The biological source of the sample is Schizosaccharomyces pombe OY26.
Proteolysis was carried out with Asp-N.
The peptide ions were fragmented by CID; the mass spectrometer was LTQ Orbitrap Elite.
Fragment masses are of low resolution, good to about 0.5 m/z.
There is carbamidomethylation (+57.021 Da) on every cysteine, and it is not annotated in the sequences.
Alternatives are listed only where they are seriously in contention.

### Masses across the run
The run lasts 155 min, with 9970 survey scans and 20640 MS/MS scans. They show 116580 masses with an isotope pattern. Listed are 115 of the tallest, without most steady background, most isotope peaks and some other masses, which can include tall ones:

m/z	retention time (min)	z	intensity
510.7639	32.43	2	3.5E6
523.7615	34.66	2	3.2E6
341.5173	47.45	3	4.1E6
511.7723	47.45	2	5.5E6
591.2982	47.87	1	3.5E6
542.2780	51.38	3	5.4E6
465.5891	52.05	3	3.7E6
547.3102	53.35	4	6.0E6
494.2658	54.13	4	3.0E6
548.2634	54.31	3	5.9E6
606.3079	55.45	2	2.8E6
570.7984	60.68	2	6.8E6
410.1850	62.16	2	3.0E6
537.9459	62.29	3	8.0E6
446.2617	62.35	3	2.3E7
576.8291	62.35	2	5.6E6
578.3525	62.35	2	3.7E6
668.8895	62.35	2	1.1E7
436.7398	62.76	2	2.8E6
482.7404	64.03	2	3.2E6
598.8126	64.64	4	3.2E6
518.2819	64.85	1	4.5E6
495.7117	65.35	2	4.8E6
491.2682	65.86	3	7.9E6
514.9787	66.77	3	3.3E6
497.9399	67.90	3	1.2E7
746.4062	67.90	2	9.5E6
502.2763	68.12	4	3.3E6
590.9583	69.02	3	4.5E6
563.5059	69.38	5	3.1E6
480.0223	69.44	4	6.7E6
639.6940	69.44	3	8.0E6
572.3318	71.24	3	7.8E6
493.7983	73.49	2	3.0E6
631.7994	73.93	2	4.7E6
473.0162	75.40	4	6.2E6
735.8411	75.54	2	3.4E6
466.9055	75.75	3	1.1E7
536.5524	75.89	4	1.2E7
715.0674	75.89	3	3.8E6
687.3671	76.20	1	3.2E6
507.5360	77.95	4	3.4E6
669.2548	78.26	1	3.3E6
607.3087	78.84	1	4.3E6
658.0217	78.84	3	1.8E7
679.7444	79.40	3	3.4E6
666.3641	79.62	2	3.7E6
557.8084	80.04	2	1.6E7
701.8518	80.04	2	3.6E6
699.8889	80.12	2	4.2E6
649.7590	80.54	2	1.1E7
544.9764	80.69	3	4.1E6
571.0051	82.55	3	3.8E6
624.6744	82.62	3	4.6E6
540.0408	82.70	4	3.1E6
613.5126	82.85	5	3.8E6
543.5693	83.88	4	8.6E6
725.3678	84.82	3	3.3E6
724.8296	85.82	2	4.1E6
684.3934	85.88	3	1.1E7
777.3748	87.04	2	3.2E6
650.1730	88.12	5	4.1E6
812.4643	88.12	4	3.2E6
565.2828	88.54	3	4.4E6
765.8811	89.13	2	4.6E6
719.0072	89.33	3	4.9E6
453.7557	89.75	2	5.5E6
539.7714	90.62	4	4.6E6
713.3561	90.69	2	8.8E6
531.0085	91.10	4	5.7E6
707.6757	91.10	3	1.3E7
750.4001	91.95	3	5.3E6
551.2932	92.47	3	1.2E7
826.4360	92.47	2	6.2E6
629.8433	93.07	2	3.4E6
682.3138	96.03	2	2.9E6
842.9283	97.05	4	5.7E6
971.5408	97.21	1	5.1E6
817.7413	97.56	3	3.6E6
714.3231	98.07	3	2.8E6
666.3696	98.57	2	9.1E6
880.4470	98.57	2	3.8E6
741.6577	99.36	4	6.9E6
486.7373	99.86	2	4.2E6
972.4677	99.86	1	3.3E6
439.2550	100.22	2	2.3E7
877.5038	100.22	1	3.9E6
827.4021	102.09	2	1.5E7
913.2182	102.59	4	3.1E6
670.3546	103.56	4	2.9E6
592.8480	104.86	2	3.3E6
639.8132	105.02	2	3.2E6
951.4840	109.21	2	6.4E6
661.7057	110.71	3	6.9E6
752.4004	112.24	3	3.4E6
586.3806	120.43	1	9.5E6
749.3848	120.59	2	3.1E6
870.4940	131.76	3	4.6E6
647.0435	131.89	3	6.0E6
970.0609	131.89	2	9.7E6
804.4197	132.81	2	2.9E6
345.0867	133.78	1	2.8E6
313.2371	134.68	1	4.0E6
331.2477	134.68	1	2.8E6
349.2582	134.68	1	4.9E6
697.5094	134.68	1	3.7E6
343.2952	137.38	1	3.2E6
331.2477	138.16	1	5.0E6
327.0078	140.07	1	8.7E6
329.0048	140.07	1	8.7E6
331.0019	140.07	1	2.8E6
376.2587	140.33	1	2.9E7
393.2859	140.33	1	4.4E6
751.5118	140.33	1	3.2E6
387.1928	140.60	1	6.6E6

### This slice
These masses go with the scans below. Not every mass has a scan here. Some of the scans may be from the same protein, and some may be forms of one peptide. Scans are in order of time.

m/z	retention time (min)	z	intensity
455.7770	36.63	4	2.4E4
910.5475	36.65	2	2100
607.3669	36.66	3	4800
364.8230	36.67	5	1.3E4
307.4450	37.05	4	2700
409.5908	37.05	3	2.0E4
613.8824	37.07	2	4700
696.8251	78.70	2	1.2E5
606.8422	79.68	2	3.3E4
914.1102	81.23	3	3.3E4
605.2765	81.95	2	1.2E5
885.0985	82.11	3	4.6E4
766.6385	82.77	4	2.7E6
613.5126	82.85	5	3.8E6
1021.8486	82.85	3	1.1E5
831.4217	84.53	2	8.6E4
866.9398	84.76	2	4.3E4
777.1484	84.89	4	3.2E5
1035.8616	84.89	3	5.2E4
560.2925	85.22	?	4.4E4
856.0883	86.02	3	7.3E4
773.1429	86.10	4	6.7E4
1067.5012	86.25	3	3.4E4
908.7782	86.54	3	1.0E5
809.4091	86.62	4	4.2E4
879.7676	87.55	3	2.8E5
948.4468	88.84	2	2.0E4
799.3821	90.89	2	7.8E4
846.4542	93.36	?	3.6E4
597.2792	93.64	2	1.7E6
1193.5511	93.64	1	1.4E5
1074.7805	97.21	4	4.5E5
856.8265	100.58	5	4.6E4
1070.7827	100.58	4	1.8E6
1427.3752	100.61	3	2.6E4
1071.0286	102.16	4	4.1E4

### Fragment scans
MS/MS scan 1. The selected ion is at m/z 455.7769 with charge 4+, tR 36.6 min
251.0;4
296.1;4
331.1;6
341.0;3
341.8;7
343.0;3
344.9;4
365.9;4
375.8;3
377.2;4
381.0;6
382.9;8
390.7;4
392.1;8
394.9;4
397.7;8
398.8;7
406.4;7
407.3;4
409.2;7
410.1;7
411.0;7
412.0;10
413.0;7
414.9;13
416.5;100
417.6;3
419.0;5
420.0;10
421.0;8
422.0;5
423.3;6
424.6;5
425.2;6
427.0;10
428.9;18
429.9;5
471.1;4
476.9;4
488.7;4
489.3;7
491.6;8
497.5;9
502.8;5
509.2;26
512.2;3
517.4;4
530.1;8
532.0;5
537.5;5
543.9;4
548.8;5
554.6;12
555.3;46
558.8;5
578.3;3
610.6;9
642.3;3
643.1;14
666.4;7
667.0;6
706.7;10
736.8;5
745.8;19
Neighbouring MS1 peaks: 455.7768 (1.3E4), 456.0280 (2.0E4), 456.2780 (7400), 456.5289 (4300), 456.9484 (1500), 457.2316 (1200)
Annotation:
- 489.3: y5
- 428.9: y13 3+
- 706.7: y14 2+ +K
- 296.1: b3 +SAH
- 409.2: b4 +L
- 745.8: b15 2+
- 497.5: b15 3+
- 509.2: y15 3+ or a5
Peptide: SAHLKGGAKRVIISAPSK
Chance of being right: 0.99
Other contenders: -
Source protein: Glyceraldehyde-3-phosphate dehydrogenase 1 (tdh1, P78958) (or a close relative)

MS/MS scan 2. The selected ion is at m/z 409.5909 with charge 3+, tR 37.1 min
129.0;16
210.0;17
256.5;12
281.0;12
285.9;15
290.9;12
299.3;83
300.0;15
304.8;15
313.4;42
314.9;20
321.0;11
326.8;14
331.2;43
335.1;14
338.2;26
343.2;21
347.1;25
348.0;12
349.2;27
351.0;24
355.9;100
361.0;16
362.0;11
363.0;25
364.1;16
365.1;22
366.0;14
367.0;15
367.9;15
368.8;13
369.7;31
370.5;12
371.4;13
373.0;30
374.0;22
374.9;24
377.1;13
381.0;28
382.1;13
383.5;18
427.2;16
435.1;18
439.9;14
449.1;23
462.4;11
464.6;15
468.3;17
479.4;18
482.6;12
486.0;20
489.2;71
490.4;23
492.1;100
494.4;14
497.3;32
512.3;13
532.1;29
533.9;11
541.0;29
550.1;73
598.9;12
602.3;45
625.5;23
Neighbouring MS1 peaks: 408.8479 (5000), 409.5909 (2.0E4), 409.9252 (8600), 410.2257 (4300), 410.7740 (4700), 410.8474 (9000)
Annotation:
- 331.2: y3 +PSK
- 489.2: y5 +SA
- 602.3: y6 +I
- 486.0: y9 2+ +RVI
- 550.1: y10 2+ +K
- 512.3: b5
- 625.5: b6 +I
- 313.4: b6 2+
- 369.7: b7 2+ +I
- 449.1: b9 2+ +SA
- 497.3: b10 2+ +P
- 541.0: b11 2+ or y10-H2O 2+
- 490.4: y5 isotope
Peptide: GAKRVIISAPSK
Chance of being right: 0.99
Other contenders: -
Source protein: Glyceraldehyde-3-phosphate dehydrogenase 1 (tdh1, P78958) (or a close relative)

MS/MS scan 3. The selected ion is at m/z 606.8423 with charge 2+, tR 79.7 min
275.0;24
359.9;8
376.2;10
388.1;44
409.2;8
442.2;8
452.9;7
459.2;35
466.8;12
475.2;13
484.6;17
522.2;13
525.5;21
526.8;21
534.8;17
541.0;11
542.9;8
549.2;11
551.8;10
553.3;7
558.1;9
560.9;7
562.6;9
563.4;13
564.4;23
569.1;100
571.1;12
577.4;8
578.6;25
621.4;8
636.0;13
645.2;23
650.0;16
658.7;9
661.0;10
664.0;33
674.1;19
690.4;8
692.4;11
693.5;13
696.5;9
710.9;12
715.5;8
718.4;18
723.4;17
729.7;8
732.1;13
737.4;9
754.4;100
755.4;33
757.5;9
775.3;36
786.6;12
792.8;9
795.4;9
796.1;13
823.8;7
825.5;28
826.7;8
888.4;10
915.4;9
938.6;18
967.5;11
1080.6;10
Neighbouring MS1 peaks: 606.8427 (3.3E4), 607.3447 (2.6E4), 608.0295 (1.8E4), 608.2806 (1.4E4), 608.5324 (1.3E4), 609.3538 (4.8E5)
Annotation:
- 754.4: y7
- 825.5: y8 +A
- 938.6: y9 +L
- 275.0: b2 +NC
- 388.1: b3 +L
- 459.2: b4 +A
- 967.5: b9
- 1080.6: b10 +I
- 737.4: y7-NH3
- 442.2: b4-NH3
- 755.4: y7 isotope
- 826.7: y8 isotope
Peptide: NCLAPLAKVIN
Chance of being right: 0.99
Other contenders: -
Source protein: Glyceraldehyde-3-phosphate dehydrogenase 1 (tdh1, P78958) (or a close relative)

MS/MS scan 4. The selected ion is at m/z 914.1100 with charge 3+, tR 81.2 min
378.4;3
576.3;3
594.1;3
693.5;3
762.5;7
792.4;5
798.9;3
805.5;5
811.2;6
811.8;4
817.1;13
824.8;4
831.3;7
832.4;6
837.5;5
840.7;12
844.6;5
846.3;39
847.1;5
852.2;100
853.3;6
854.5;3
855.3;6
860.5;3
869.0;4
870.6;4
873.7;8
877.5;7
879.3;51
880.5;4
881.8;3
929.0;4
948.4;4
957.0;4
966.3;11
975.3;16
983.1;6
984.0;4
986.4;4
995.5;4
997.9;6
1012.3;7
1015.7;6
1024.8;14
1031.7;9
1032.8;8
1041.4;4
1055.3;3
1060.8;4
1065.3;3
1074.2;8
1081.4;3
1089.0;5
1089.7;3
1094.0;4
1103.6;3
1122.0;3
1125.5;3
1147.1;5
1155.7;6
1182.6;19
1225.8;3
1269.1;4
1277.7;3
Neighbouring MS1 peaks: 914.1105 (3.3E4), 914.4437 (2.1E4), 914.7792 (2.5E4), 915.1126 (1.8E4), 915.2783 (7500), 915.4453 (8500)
Annotation:
- 1031.7: y10
- 975.3: y18 2+
- 1024.8: y19 2+ +V
- 1074.2: y20 2+ +V
- 1155.7: y21 2+ +Y
- 1277.7: y23 2+ +PM[Oxidation]
- 852.2: y23 3+
- 594.1: b5
- 792.4: b7 +VV
- 948.4: b9 +GV
- 1125.5: b20 2+
- 1225.8: b22 2+ +IS
- 879.3: b24 3+ +NA
- 846.3: b15-H2O 2+ or y23-H2O 3+
- 966.3: y18-H2O 2+ or y18-NH3 2+
Peptide: DAPM[Oxidation]YVVGVNEEKFNPSEKVISNAS
Chance of being right: 0.98
Other contenders: -
Source protein: Glyceraldehyde-3-phosphate dehydrogenase 1 (tdh1, P78958)

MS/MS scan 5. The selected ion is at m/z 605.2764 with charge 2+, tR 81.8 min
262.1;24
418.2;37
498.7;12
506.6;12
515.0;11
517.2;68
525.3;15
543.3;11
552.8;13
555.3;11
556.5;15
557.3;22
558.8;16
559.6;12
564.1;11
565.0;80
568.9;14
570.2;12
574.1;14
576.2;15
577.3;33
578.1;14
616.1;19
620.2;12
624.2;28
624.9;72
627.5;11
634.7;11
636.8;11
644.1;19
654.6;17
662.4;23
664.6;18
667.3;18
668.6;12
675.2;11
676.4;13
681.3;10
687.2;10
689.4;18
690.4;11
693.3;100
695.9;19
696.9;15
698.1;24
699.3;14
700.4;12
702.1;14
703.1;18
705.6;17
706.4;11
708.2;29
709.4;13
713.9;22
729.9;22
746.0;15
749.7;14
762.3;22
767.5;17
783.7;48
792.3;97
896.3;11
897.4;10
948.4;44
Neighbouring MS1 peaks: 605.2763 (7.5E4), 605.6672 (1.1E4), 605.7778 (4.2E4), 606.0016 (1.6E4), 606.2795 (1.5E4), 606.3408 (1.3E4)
Annotation:
- 262.1: y2 +NE
- 418.2: y4 +GV
- 517.2: y5 +V
- 693.3: b6
- 792.3: b7 +V
- 948.4: b9 +GV
- 576.2: b5-H2O
- 675.2: b6-H2O
Peptide: DAPM[Oxidation]YVVGVNE
Chance of being right: 0.90
Other contenders: -
Source protein: Glyceraldehyde-3-phosphate dehydrogenase 1 (tdh1, P78958)

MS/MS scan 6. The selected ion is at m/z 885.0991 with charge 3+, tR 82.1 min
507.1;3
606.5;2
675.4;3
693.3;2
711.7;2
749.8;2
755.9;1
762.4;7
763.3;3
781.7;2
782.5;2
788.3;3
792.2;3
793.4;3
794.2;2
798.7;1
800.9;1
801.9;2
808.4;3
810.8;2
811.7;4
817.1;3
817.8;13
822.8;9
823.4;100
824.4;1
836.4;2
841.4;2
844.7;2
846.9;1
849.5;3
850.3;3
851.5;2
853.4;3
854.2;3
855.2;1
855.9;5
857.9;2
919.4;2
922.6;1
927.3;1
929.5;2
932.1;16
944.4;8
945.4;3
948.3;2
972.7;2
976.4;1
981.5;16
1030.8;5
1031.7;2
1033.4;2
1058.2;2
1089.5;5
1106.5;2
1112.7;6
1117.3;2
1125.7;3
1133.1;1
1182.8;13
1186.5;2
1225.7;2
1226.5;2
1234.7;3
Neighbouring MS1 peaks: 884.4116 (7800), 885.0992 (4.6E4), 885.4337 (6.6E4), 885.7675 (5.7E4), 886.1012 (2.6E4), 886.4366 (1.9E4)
Against scan 4, this peptide measures about 87.03 Da lighter. Recurring here: scan 4's b7 and b20 2+. Moved by the same mass, divided by the ion's charge: that scan's y10 to 944.4 (y9 here), y23 3+ to 823.4 (y22 3+ here).
Annotation:
- 944.4: y9
- 853.4: y15 2+
- 823.4: y22 3+
- 792.2: b7
- 1125.7: b20 2+
- 817.8: b22 3+ or y22-NH3 3+
- 945.4: y9 isotope
Peptide: DAPM[Oxidation]YVVGVNEEKFNPSEKVISNA
Chance of being right: 0.90
Other contenders: -
Source protein: Glyceraldehyde-3-phosphate dehydrogenase 1 (tdh1, P78958)

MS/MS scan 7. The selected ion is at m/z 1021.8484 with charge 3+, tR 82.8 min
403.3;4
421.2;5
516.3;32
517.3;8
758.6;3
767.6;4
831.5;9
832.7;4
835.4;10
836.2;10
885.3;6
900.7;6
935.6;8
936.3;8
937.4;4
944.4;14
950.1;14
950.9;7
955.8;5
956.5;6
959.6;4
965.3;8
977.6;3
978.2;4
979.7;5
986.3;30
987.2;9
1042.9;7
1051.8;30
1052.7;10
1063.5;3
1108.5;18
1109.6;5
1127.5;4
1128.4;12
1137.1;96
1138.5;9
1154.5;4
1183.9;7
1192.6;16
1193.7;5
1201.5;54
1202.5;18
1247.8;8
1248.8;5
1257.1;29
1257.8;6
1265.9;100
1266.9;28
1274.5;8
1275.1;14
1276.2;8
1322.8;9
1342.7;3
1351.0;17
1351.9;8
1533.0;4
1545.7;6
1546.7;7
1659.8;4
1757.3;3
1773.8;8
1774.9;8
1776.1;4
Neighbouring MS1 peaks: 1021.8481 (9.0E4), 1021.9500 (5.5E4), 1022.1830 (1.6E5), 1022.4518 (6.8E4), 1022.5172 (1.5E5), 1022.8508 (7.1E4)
Annotation:
- 516.3: y5
- 831.5: y8 +TVD
- 959.6: y9 +K
- 1533.0: y15
- 835.4: y16 2+ +H
- 885.3: y17 2+ +V
- 935.6: y18 2+ +T
- 986.3: y19 2+ +T
- 1051.8: y20 2+ +M
- 1137.1: y22 2+ +GL
- 1201.5: y23 2+ +E
- 1265.9: y24 2+ +E
- 1351.0: y26 2+ +GI
- 950.1: y27 3+ +F
- 421.2: b4
- 1274.5: b24 2+
- 403.3: b4-H2O
- 944.4: b9-H2O
- 1192.6: y23-NH3 2+ or y23-H2O 2+
- 1257.1: y24-H2O 2+ or y24-NH3 2+
- 517.3: y5 isotope
Peptide: DTFGIEEGLMTTVHATTATQKTVDGPSKK
Chance of being right: 0.99
Other contenders: -
Source protein: Glyceraldehyde-3-phosphate dehydrogenase 1 (tdh1, P78958) (or a close relative)

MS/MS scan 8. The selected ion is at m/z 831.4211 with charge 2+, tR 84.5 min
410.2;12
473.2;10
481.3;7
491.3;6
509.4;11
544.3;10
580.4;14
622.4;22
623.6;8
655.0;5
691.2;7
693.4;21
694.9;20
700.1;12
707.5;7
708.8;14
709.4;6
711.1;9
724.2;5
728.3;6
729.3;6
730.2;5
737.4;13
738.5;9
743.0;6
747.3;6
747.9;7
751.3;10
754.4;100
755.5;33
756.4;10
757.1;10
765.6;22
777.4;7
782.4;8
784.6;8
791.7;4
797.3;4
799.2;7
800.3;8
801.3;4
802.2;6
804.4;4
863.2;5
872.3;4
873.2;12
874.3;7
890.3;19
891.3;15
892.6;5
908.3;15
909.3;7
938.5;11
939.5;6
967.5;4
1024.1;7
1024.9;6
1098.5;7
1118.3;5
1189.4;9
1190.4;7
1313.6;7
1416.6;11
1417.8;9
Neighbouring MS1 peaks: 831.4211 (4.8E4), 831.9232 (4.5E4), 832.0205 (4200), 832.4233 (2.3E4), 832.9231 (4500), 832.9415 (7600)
Against scan 3, this peptide measures about 449.16 Da heavier. Recurring here: that scan's y7 and y9. Shifted by that mass: scan 3's b2 to 724.2 (b6 here), b4 to 908.3 (b8 here), b9 to 1416.6 (b13 here).
Annotation:
- 473.2: y4
- 544.3: y5 +A
- 754.4: y7 +PL
- 938.5: y9 +LA
- 1098.5: y10 +C
- 1313.6: y12 +TN
- 724.2: b6
- 908.3: b8 +LA
- 1118.3: b10 +PL
- 1189.4: b11 +A
- 1416.6: b13 +KV
- 708.8: b13 2+
- 765.6: b14 2+ +I
- 737.4: y7-NH3
- 890.3: b8-H2O
- 755.5: y7 isotope
- 909.3: b8 isotope
- 939.5: y9 isotope
- 1190.4: b11 isotope
- 1417.8: b13 isotope
Peptide: SCTTNCLAPLAKVIN
Chance of being right: 0.99
Other contenders: -
Source protein: Glyceraldehyde-3-phosphate dehydrogenase 1 (tdh1, P78958) (or a close relative)

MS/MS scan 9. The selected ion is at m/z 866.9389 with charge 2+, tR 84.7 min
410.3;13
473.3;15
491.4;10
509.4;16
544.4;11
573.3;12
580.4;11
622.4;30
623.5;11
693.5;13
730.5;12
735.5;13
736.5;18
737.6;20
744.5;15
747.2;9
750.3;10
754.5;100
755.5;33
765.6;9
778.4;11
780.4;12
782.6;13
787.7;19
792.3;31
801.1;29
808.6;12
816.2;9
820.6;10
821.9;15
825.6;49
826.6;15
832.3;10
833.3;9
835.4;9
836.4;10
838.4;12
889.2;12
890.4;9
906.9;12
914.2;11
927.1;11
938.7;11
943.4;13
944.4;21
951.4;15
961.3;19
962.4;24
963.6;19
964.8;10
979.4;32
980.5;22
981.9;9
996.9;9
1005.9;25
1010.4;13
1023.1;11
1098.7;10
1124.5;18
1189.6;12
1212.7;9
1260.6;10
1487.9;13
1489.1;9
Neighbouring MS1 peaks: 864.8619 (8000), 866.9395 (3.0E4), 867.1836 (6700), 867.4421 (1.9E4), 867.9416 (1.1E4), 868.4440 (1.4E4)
Compared with scan 8, the neutral mass is about 71.04 Da heavier. Recurring here: scan 8's y4, y5, y7, y9 and y10. Shifted by that mass: that scan's b8 to 979.4 (b9 here), b10 to 1189.6 (b11 here), b11 to 1260.6 (b12 here), b13 to 1487.9 (b14 here).
Annotation:
- 473.3: y4
- 544.4: y5 +A
- 754.5: y7 +PL
- 825.6: y8 +A
- 938.7: y9 +L
- 1098.7: y10 +C
- 1212.7: y11 +N
- 979.4: b9
- 1189.6: b11 +PL
- 1260.6: b12 +A
- 1487.9: b14 +KV
- 736.5: y7-H2O
- 737.6: y7-NH3
- 808.6: y8-NH3
- 961.3: b9-H2O
- 962.4: b9-NH3
- 755.5: y7 isotope
- 826.6: y8 isotope
- 980.5: b9 isotope
- 1489.1: b14 isotope
Peptide: ASCTTNCLAPLAKVIN
Chance of being right: 0.99
Other contenders: -
Source protein: Glyceraldehyde-3-phosphate dehydrogenase 1 (tdh1, P78958) (or a close relative)

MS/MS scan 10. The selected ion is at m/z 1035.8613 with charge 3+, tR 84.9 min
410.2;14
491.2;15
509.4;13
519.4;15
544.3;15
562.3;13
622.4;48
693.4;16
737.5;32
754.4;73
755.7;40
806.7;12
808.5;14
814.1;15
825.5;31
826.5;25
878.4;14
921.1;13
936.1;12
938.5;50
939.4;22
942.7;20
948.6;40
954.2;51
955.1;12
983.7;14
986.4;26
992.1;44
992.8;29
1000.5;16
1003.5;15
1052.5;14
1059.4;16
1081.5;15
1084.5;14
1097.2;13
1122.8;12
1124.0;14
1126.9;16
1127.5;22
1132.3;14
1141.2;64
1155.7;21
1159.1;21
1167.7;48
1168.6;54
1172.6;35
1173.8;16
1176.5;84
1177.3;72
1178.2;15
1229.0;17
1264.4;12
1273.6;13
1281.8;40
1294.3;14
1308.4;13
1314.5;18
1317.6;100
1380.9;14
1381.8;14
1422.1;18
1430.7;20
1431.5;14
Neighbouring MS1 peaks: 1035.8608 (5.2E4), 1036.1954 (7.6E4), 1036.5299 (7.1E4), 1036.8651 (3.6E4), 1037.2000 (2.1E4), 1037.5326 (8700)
Compared with scan 9, this peptide measures about 1372.70 Da heavier. The peaks in common include scan 9's y5, y7, y8 and y9.
Annotation:
- 544.3: y5
- 754.4: y7 +PL
- 825.5: y8 +A
- 938.5: y9 +L
- 1294.3: y24 2+
- 519.4: b4
- 1059.4: b9
- 1172.6: b10 +I
- 1084.5: b19 2+
- 1141.2: b20 2+ +L
- 1176.5: b21 2+ +A
- 1281.8: b23 2+ +PL
- 1317.6: b24 2+ +A
- 1430.7: b26 2+ +KV
- 954.2: b26 3+
- 992.1: b27 3+ +I
- 808.5: y8-NH3
- 1081.5: y10-NH3
- 1167.7: b21-H2O 2+
- 491.2: a4
- 939.4: y9 isotope
- 1173.8: b10 isotope
Peptide: EKFNPSEKVISNASCTTNCLAPLAKVIN
Chance of being right: 0.90
Other contenders: -
Source protein: Glyceraldehyde-3-phosphate dehydrogenase 1 (tdh1, P78958) (or a close relative)

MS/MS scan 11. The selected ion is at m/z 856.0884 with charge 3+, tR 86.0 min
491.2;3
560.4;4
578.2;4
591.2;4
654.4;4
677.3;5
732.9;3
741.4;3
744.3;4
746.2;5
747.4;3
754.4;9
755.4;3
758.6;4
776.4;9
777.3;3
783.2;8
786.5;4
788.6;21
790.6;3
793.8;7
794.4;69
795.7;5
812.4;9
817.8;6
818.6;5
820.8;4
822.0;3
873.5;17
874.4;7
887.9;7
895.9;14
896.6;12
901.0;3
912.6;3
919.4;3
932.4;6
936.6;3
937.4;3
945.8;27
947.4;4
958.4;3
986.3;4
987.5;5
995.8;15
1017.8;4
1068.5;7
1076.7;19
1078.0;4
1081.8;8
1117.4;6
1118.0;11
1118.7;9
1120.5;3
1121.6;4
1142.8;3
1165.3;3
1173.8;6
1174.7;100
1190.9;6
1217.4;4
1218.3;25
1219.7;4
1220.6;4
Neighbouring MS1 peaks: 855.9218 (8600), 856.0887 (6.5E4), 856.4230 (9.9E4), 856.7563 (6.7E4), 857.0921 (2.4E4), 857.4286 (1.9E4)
Annotation:
- 560.4: y5
- 873.5: y8 +PSE
- 987.5: y9 +N
- 945.8: y17 2+
- 1076.7: y19 2+ +YV
- 794.4: y21 3+ +PM
- 578.2: b5
- 677.3: b6 +V
- 932.4: b9 +VGV
- 783.2: b21 3+
- 776.4: y7 or b7
- 895.9: b16 2+ or y16 2+
- 874.4: y8 isotope
Peptide: DAPMYVVGVNEEKFNPSEKVISN
Chance of being right: 0.99
Other contenders: -
Source protein: Glyceraldehyde-3-phosphate dehydrogenase 1 (tdh1, P78958)

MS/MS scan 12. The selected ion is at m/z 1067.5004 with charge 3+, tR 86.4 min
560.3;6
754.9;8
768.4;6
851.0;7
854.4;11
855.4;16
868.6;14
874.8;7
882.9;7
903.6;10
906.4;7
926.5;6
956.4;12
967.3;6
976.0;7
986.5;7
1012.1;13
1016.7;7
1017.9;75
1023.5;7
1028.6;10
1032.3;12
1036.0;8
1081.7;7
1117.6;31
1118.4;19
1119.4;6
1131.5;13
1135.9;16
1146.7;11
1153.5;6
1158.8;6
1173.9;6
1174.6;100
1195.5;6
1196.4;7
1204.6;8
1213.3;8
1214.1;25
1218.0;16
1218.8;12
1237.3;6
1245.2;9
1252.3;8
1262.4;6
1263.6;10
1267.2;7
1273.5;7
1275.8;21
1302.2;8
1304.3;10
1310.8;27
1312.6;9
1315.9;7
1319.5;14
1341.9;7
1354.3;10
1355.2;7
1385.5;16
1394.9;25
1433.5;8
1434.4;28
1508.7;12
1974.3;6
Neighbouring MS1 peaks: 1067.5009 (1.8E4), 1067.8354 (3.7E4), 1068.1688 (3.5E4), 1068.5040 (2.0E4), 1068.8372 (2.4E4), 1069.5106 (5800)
Annotation:
- 854.4: y8
- 1213.3: y22 2+
- 1312.6: y24 2+ +VV
- 1117.6: b20 2+
- 1218.0: b22 2+ +IS
- 956.4: b26 3+
- 560.3: b5-H2O
- 1028.6: b10-H2O
- 1017.9: b28-NH3 3+ or b28-H2O 3+
Peptide: DAPMYVVGVNEEKFNPSEKVISNASCTTN
Chance of being right: 0.90
Other contenders: -
Source protein: Glyceraldehyde-3-phosphate dehydrogenase 1 (tdh1, P78958)

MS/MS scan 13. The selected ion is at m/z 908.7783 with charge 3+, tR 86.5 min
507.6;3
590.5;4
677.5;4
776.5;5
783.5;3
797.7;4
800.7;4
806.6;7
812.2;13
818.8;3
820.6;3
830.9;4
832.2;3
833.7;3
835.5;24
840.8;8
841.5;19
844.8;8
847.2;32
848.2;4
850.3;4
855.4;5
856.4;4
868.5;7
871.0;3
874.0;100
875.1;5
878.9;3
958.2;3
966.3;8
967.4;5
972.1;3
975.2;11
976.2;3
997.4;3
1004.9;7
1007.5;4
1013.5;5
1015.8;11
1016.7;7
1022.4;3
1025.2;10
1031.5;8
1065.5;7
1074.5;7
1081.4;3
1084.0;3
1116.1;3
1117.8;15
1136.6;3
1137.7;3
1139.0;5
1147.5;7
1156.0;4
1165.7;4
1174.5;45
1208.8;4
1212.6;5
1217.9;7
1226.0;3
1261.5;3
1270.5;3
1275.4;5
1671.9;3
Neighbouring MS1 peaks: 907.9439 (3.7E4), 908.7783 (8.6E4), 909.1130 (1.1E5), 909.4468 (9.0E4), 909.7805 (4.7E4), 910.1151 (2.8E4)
Against scan 4, the neutral mass is about 16.00 Da lighter. Shared peaks include scan 4's y10 and y18 2+. Shifted by that mass, divided by the ion's charge: that scan's b7 to 776.5, b20 2+ to 1117.8, b24 3+ to 874.0.
Annotation:
- 590.5: y6
- 1031.5: y10
- 975.2: y18 2+
- 776.5: b7
- 1117.8: b20 2+
- 1174.5: b21 2+ +I
- 812.2: b22 3+ +S
- 874.0: b24 3+ +NA
- 1013.5: y10-H2O
- 1015.8: y19-H2O 2+ or y19-NH3 2+
Peptide: DAPMYVVGVNEEKFNPSEKVISNAS
Chance of being right: 0.90
Other contenders: -
Source protein: Glyceraldehyde-3-phosphate dehydrogenase 1 (tdh1, P78958)

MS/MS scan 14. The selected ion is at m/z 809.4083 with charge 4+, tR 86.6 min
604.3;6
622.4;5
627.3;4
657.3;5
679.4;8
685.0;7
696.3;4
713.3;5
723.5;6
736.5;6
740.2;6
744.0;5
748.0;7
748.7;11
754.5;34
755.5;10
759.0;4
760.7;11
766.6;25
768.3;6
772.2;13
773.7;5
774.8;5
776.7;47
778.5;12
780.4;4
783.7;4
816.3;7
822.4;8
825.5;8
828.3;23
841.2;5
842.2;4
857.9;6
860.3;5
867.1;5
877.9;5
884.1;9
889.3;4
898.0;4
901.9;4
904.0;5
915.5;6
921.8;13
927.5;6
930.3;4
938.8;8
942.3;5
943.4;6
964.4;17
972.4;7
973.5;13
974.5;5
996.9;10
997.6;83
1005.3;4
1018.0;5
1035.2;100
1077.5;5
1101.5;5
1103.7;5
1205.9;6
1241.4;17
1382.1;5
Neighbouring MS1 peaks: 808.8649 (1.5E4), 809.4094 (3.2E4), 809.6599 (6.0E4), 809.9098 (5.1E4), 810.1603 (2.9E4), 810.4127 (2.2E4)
Relative to scan 10, this peptide measures about 129.04 Da heavier. The peaks in common include that scan's y7 and y8. Shifted by that mass, divided by the ion's charge: scan 10's b21 2+ to 1241.4 (b22 2+ here), b26 3+ to 997.6 (b27 3+ here), b27 3+ to 1035.2 (b28 3+ here).
Annotation:
- 754.5: y7
- 825.5: y8 +A
- 867.1: y16 2+
- 766.6: b20 3+
- 1241.4: b22 2+ +LA
- 921.8: b25 3+ +PLA
- 964.4: b26 3+ +K
- 997.6: b27 3+ +V
- 1035.2: b28 3+ +I
- 736.5: y7-H2O
- 943.4: b8-H2O
- 778.5: b14-H2O 2+
- 755.5: y7 isotope
Peptide: EEKFNPSEKVISNASCTTNCLAPLAKVIN
Chance of being right: 0.90
Other contenders: -
Source protein: Glyceraldehyde-3-phosphate dehydrogenase 1 (tdh1, P78958)

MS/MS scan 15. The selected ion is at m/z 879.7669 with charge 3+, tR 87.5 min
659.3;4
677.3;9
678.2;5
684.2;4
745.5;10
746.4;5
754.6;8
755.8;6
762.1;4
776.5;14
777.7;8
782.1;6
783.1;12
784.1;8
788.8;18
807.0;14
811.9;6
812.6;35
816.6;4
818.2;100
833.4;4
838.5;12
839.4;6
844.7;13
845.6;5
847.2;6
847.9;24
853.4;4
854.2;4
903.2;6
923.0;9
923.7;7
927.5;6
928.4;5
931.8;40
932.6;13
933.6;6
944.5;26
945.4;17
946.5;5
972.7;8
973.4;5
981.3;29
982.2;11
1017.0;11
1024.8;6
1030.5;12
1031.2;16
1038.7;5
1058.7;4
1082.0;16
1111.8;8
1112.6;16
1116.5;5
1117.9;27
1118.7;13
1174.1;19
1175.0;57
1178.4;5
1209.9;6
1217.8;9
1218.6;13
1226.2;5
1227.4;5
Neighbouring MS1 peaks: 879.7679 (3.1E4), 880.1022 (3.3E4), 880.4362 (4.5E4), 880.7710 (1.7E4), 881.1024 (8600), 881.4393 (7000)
Relative to scan 6, this peptide measures about 16.00 Da lighter. The peaks in common include scan 6's y9. Shifted by that mass, divided by the ion's charge: that scan's b7 to 776.5, b20 2+ to 1117.9, y22 3+ to 818.2.
Annotation:
- 944.5: y9
- 1058.7: y10 +N
- 903.2: y16 2+
- 931.8: y17 2+ +G
- 981.3: y18 2+ +V
- 1030.5: y19 2+ +V
- 818.2: y22 3+ +PMY
- 677.3: b6
- 776.5: b7 +V
- 833.4: b8 +G
- 1117.9: b20 2+
- 1174.1: b21 2+ +I
- 838.5: b15-H2O 2+
- 678.2: b6 isotope
- 777.7: b7 isotope
- 945.4: y9 isotope
Peptide: DAPMYVVGVNEEKFNPSEKVISNA
Chance of being right: 0.99
Other contenders: -
Source protein: Glyceraldehyde-3-phosphate dehydrogenase 1 (tdh1, P78958)

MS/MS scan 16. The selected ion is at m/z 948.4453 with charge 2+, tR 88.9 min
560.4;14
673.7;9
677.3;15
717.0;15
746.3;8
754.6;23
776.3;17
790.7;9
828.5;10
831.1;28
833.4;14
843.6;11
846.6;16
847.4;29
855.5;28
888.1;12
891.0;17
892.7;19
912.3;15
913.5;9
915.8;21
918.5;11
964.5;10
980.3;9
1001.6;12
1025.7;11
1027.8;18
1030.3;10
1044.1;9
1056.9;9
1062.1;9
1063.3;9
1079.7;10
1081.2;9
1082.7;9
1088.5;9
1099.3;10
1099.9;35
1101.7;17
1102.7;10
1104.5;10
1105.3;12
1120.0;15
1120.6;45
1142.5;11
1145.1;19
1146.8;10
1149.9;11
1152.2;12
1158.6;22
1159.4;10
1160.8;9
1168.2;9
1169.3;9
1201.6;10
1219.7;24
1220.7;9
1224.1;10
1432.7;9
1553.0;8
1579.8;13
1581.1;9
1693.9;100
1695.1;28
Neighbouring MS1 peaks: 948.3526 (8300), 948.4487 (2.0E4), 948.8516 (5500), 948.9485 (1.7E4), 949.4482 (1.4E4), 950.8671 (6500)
Relative to scan 15, this peptide measures about 741.40 Da lighter. Shared peaks include scan 15's b6, b7 and b8.
Annotation:
- 964.5: y8
- 1120.6: y10 +GV
- 1219.7: y11 +V
- 855.5: y15 2+
- 891.0: y16 2+ +A
- 677.3: b6
- 776.3: b7 +V
- 833.4: b8 +G
- 1432.7: b13
- 717.0: b13 2+
- 1579.8: b14 +F
- 1693.9: b15 +N
- 1201.6: y11-H2O
- 1158.6: b11-NH3
- 1159.4: b11-NH3 isotope
- 1220.7: y11 isotope
- 1695.1: b15 isotope
Peptide: DAPMYVVGVNEEKFNPS
Chance of being right: 0.99
Other contenders: -
Source protein: Glyceraldehyde-3-phosphate dehydrogenase 1 (tdh1, P78958)

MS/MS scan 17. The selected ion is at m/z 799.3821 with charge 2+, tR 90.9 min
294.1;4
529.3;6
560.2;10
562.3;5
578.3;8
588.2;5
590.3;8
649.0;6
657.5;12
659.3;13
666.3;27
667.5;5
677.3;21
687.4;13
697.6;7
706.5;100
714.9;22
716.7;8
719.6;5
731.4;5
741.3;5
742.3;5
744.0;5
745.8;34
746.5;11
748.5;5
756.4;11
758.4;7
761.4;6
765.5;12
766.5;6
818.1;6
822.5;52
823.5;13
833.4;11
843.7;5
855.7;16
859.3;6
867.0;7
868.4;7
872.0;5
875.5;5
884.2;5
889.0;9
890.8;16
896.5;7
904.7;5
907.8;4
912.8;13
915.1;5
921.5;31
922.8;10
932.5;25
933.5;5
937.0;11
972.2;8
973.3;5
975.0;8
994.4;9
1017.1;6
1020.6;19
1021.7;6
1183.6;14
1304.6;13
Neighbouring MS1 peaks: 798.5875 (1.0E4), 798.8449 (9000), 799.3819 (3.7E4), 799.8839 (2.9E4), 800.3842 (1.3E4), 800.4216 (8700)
Relative to scan 16, this peptide measures about 298.13 Da lighter. Recurring here: scan 16's b6 and b8. Moved by the same mass, divided by the ion's charge: that scan's y8 to 666.3 (y5 here), y10 to 822.5 (y7 here), y11 to 921.5 (y8 here), y15 2+ to 706.5 (y12 2+ here).
Annotation:
- 294.1: y2 +KF
- 666.3: y5 +NEE
- 765.5: y6 +V
- 822.5: y7 +G
- 921.5: y8 +V
- 1020.6: y9 +V
- 1183.6: y10 +Y
- 706.5: y12 2+ +PM
- 578.3: b5
- 677.3: b6 +V
- 833.4: b8 +VG
- 932.5: b9 +V
- 1304.6: b12 +NEE
- 560.2: b5-H2O
- 659.3: b6-H2O
- 758.4: b7-H2O
- 667.5: y5 isotope
- 766.5: y6 isotope
- 823.5: y7 isotope
- 933.5: b9 isotope
- 1021.7: y9 isotope
Peptide: DAPMYVVGVNEEKF
Chance of being right: 0.99
Other contenders: -
Source protein: Glyceraldehyde-3-phosphate dehydrogenase 1 (tdh1, P78958)

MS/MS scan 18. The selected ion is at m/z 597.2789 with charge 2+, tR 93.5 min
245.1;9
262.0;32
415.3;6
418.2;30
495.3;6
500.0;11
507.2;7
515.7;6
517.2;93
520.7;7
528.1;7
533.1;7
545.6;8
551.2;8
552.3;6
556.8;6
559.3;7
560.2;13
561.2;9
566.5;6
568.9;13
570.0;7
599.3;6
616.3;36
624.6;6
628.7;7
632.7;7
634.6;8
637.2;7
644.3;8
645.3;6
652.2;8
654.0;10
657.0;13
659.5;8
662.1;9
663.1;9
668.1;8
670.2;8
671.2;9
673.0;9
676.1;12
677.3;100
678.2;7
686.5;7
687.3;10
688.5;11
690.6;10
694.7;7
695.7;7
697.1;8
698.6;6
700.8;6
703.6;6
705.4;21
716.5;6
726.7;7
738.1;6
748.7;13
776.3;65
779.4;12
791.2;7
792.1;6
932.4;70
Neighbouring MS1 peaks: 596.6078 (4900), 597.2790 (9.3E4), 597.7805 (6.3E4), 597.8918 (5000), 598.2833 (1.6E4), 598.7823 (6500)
Against scan 5, this peptide measures about 15.99 Da lighter. The peaks in common include that scan's y2, y4 and y5. Moved by the same mass: that scan's b6 to 677.3, b7 to 776.3, b9 to 932.4.
Annotation:
- 262.0: y2 +NE
- 418.2: y4 +GV
- 517.2: y5 +V
- 616.3: y6 +V
- 779.4: y7 +Y
- 677.3: b6
- 776.3: b7 +V
- 932.4: b9 +GV
- 245.1: y2-NH3
- 599.3: y6-NH3
- 560.2: b5-H2O
- 678.2: b6 isotope
Peptide: DAPMYVVGVNE
Chance of being right: 0.99
Other contenders: -
Source protein: Glyceraldehyde-3-phosphate dehydrogenase 1 (tdh1, P78958)

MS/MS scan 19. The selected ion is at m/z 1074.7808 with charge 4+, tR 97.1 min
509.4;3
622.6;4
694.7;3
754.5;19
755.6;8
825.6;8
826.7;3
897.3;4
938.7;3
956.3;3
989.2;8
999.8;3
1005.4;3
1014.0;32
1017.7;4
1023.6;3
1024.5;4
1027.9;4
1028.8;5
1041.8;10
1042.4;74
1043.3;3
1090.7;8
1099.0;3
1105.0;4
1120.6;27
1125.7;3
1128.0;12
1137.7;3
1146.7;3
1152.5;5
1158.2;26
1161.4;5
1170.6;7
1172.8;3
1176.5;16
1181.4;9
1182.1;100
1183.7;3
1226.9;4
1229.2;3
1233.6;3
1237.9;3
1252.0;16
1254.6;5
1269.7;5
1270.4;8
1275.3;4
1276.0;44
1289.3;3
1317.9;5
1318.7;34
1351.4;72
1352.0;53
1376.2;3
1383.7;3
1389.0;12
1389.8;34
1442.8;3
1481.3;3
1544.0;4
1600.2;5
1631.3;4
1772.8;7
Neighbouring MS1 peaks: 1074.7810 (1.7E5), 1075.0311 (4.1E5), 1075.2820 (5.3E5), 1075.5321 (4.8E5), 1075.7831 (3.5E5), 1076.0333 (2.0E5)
Relative to scan 14, the neutral mass is about 1061.49 Da heavier. The peaks in common include scan 14's y7 and y8. Moved by the same mass, divided by the ion's charge: scan 14's b20 3+ to 1120.6 (b30 3+ here).
Annotation:
- 754.5: y7
- 825.6: y8 +A
- 938.7: y9 +L
- 1137.7: y21 2+
- 1351.4: y25 2+
- 1125.7: b20 2+
- 1182.1: b21 2+ +I
- 1120.6: b30 3+
- 1158.2: b31 3+ +L
- 1252.0: b34 3+ +APL
- 1389.0: b38 3+ or y38-NH3 3+
- 755.6: y7 isotope
- 826.7: y8 isotope
Peptide: DAPM[Oxidation]YVVGVNEEKFNPSEKVISNASCTTNCLAPLAKVIN
Chance of being right: 0.90
Other contenders: -
Source protein: Glyceraldehyde-3-phosphate dehydrogenase 1 (tdh1, P78958)

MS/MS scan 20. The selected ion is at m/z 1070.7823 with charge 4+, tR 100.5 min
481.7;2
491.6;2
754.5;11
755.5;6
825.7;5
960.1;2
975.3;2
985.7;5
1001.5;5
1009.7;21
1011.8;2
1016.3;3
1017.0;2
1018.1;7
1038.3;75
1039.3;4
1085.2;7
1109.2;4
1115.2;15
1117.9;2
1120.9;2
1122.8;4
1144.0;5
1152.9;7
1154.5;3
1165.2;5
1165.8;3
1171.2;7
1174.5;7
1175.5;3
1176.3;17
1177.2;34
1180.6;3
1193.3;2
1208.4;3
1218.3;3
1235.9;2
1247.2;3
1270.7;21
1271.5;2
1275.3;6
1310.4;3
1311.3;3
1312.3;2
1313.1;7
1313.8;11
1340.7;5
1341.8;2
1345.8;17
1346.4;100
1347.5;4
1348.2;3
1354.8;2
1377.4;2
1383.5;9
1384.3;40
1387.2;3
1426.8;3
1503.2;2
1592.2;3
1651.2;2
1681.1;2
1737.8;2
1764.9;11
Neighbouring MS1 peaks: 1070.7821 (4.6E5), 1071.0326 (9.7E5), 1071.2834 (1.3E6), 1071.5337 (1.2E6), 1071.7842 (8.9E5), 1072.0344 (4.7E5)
Against scan 14, the neutral mass is about 1045.50 Da heavier. Shared peaks include scan 14's y7. Shifted by that mass, divided by the ion's charge: scan 14's b20 3+ to 1115.2 (b30 3+ here), b27 3+ to 1345.8 (b37 3+ here).
Annotation:
- 754.5: y7
- 1313.8: y12
- 1310.4: b24 2+
- 1115.2: b30 3+
- 1176.3: b32 3+ +LA
- 1345.8: b37 3+
- 755.5: y7 isotope
Peptide: DAPMYVVGVNEEKFNPSEKVISNASCTTNCLAPLAKVIN
Chance of being right: 0.90
Other contenders: -
Source protein: Glyceraldehyde-3-phosphate dehydrogenase 1 (tdh1, P78958)

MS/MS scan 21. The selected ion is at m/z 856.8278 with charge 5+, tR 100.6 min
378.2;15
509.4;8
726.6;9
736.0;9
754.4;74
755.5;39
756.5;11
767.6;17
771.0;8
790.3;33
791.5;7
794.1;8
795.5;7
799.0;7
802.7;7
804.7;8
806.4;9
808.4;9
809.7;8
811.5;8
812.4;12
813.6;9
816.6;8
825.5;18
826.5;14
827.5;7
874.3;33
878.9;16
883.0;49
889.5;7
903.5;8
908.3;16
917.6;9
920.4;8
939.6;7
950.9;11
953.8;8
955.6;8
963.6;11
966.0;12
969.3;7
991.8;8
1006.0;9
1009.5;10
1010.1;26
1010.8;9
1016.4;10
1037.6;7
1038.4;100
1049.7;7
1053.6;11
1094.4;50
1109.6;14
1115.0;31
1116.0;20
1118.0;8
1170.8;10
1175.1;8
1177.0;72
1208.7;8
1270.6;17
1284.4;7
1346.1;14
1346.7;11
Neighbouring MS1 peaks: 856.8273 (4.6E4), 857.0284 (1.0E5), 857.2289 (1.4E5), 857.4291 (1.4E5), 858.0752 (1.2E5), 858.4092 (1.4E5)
Relative to scan 19, this peptide measures about 15.99 Da lighter. The peaks in common include scan 19's y7 and y8. Moved by the same mass, divided by the ion's charge: scan 19's b20 2+ to 1118.0, b30 3+ to 1115.0.
Annotation:
- 754.4: y7
- 825.5: y8 +A
- 790.3: b14 2+
- 939.6: b17 2+ +NPS
- 1118.0: b20 2+ +EKV
- 812.4: b22 3+ +IS
- 1115.0: b30 3+
- 808.4: y8-NH3
- 755.5: y7 isotope
Peptide: DAPMYVVGVNEEKFNPSEKVISNASCTTNCLAPLAKVIN
Chance of being right: 0.90
Other contenders: -
Source protein: Glyceraldehyde-3-phosphate dehydrogenase 1 (tdh1, P78958)

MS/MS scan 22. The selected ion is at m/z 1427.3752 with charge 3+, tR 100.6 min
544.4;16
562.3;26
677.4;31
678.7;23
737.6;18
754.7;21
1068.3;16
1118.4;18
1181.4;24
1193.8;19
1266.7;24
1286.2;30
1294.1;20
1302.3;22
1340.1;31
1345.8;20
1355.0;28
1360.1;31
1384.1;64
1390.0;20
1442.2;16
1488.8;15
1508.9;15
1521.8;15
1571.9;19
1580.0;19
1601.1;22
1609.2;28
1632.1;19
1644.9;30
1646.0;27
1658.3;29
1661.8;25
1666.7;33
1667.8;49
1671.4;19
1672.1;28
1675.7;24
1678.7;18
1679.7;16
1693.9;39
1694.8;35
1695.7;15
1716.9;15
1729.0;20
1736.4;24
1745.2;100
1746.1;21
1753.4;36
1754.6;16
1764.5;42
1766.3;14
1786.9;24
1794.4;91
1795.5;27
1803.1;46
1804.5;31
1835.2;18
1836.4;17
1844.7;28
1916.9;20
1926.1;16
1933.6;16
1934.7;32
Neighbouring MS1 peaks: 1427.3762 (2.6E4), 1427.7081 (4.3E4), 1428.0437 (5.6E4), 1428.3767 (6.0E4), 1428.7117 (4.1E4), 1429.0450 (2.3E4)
Relative to scan 10, this peptide measures about 1174.54 Da heavier. The peaks in common include that scan's y5, y7 and y24 2+. Shifted by that mass, divided by the ion's charge: that scan's b4 to 1693.9 (b15 here), b19 2+ to 1672.1 (b30 2+ here).
Annotation:
- 544.4: y5
- 754.7: y7 +PL
- 1661.8: y15
- 1294.1: y24 2+
- 1488.8: y27 2+ +KFN
- 1933.6: y35 2+
- 677.4: b6
- 1693.9: b15
- 1068.3: b19 2+
- 1672.1: b30 2+
- 1916.9: y18-NH3
- 1675.7: b15-H2O
- 1694.8: b15 isotope
Peptide: DAPMYVVGVNEEKFNPSEKVISNASCTTNCLAPLAKVIN
Chance of being right: 0.90
Other contenders: -
Source protein: Glyceraldehyde-3-phosphate dehydrogenase 1 (tdh1, P78958)

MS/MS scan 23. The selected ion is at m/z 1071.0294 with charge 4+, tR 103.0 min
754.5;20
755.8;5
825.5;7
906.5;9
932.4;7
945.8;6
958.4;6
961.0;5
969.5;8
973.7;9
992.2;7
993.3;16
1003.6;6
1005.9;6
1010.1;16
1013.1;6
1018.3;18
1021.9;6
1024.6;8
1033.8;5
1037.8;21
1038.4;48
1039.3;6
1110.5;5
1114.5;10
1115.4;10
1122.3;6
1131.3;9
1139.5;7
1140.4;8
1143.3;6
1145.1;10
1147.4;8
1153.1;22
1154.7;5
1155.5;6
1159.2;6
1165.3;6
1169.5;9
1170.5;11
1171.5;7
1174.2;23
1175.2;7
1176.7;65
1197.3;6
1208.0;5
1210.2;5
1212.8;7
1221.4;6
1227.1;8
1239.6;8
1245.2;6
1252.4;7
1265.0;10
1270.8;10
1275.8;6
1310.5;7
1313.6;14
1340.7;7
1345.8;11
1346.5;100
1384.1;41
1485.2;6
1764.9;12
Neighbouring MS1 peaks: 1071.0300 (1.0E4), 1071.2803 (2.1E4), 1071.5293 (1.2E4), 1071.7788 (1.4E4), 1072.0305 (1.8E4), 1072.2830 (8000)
Annotation:
- 754.5: y7
- 825.5: y8 +A
- 1212.8: y11 +NCL
- 1313.6: y12 +T
- 1024.6: y19 2+
- 993.3: y27 3+
- 1169.5: y32 3+
- 932.4: b9
- 1174.2: b21 2+
- 1115.4: b30 3+
- 1153.1: b31 3+ +L
- 1176.7: b32 3+ +A
- 1384.1: b38 3+
Peptide: DAPMYVVGVNEEKFNPSEKVISN[Deamidated]ASCTTNCLAPLAKVIN
Chance of being right: 0.35
Other contenders: DAPMYVVGVNEEKFNPSEKVISNASCTTNCLAPLAKVIN as its M+1 isotope (confidence 0.15); DAPMYVVGVNEEKFN[Deamidated]PSEKVISNASCTTNCLAPLAKVIN (confidence 0.10); DAPMYVVGVN[Deamidated]EEKFNPSEKVISNASCTTNCLAPLAKVIN (confidence 0.10)
Source protein: Glyceraldehyde-3-phosphate dehydrogenase 1 (tdh1, P78958), if the peptide is right

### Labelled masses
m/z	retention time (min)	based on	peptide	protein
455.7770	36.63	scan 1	SAHLKGGAKRVIISAPSK	tdh1 (or a close relative)
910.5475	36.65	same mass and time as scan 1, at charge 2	SAHLKGGAKRVIISAPSK	tdh1 (or a close relative)
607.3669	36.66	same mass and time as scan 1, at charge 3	SAHLKGGAKRVIISAPSK	tdh1 (or a close relative)
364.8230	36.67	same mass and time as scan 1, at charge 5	SAHLKGGAKRVIISAPSK	tdh1 (or a close relative)
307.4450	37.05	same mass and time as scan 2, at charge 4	GAKRVIISAPSK	tdh1 (or a close relative)
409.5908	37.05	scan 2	GAKRVIISAPSK	tdh1 (or a close relative)
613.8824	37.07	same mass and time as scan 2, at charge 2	GAKRVIISAPSK	tdh1 (or a close relative)
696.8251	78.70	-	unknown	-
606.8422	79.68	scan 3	NCLAPLAKVIN	tdh1 (or a close relative)
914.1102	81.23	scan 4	DAPM[Oxidation]YVVGVNEEKFNPSEKVISNAS	tdh1
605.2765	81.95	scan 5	DAPM[Oxidation]YVVGVNE	tdh1
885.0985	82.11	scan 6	DAPM[Oxidation]YVVGVNEEKFNPSEKVISNA	tdh1
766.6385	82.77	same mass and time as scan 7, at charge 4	DTFGIEEGLMTTVHATTATQKTVDGPSKK	tdh1 (or a close relative)
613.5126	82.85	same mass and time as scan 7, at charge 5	DTFGIEEGLMTTVHATTATQKTVDGPSKK	tdh1 (or a close relative)
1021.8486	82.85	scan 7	DTFGIEEGLMTTVHATTATQKTVDGPSKK	tdh1 (or a close relative)
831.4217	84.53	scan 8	SCTTNCLAPLAKVIN	tdh1 (or a close relative)
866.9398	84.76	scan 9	ASCTTNCLAPLAKVIN	tdh1 (or a close relative)
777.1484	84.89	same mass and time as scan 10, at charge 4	EKFNPSEKVISNASCTTNCLAPLAKVIN	tdh1 (or a close relative)
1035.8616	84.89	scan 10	EKFNPSEKVISNASCTTNCLAPLAKVIN	tdh1 (or a close relative)
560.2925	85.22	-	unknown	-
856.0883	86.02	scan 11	DAPMYVVGVNEEKFNPSEKVISN	tdh1
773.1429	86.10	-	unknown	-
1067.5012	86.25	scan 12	DAPMYVVGVNEEKFNPSEKVISNASCTTN	tdh1
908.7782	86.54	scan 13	DAPMYVVGVNEEKFNPSEKVISNAS	tdh1
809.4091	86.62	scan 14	EEKFNPSEKVISNASCTTNCLAPLAKVIN	tdh1
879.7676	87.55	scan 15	DAPMYVVGVNEEKFNPSEKVISNA	tdh1
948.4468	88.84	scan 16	DAPMYVVGVNEEKFNPS	tdh1
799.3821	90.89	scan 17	DAPMYVVGVNEEKF	tdh1
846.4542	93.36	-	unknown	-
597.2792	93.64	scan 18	DAPMYVVGVNE	tdh1
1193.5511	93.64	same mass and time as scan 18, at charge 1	DAPMYVVGVNE	tdh1
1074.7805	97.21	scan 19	DAPM[Oxidation]YVVGVNEEKFNPSEKVISNASCTTNCLAPLAKVIN	tdh1
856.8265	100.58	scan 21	DAPMYVVGVNEEKFNPSEKVISNASCTTNCLAPLAKVIN	tdh1
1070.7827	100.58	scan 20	DAPMYVVGVNEEKFNPSEKVISNASCTTNCLAPLAKVIN	tdh1
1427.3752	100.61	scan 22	DAPMYVVGVNEEKFNPSEKVISNASCTTNCLAPLAKVIN	tdh1
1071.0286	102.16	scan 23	DAPMYVVGVNEEKFNPSEKVISN[Deamidated]ASCTTNCLAPLAKVIN (only a guess)	tdh1, if the peptide is right

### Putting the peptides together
- Scans 1, 2, 3, 4, 5, 6, 7, 8, 9, 10, 11, 12, 13, 14, 15, 16, 17, 18, 19, 20, 21 and 22: 16 peptides of Glyceraldehyde-3-phosphate dehydrogenase 1 (tdh1, P78958). These scans cover residues 109-194 of its 336 residues. 7 of the peptides could also come from a close relative. Scan 23 may belong here too.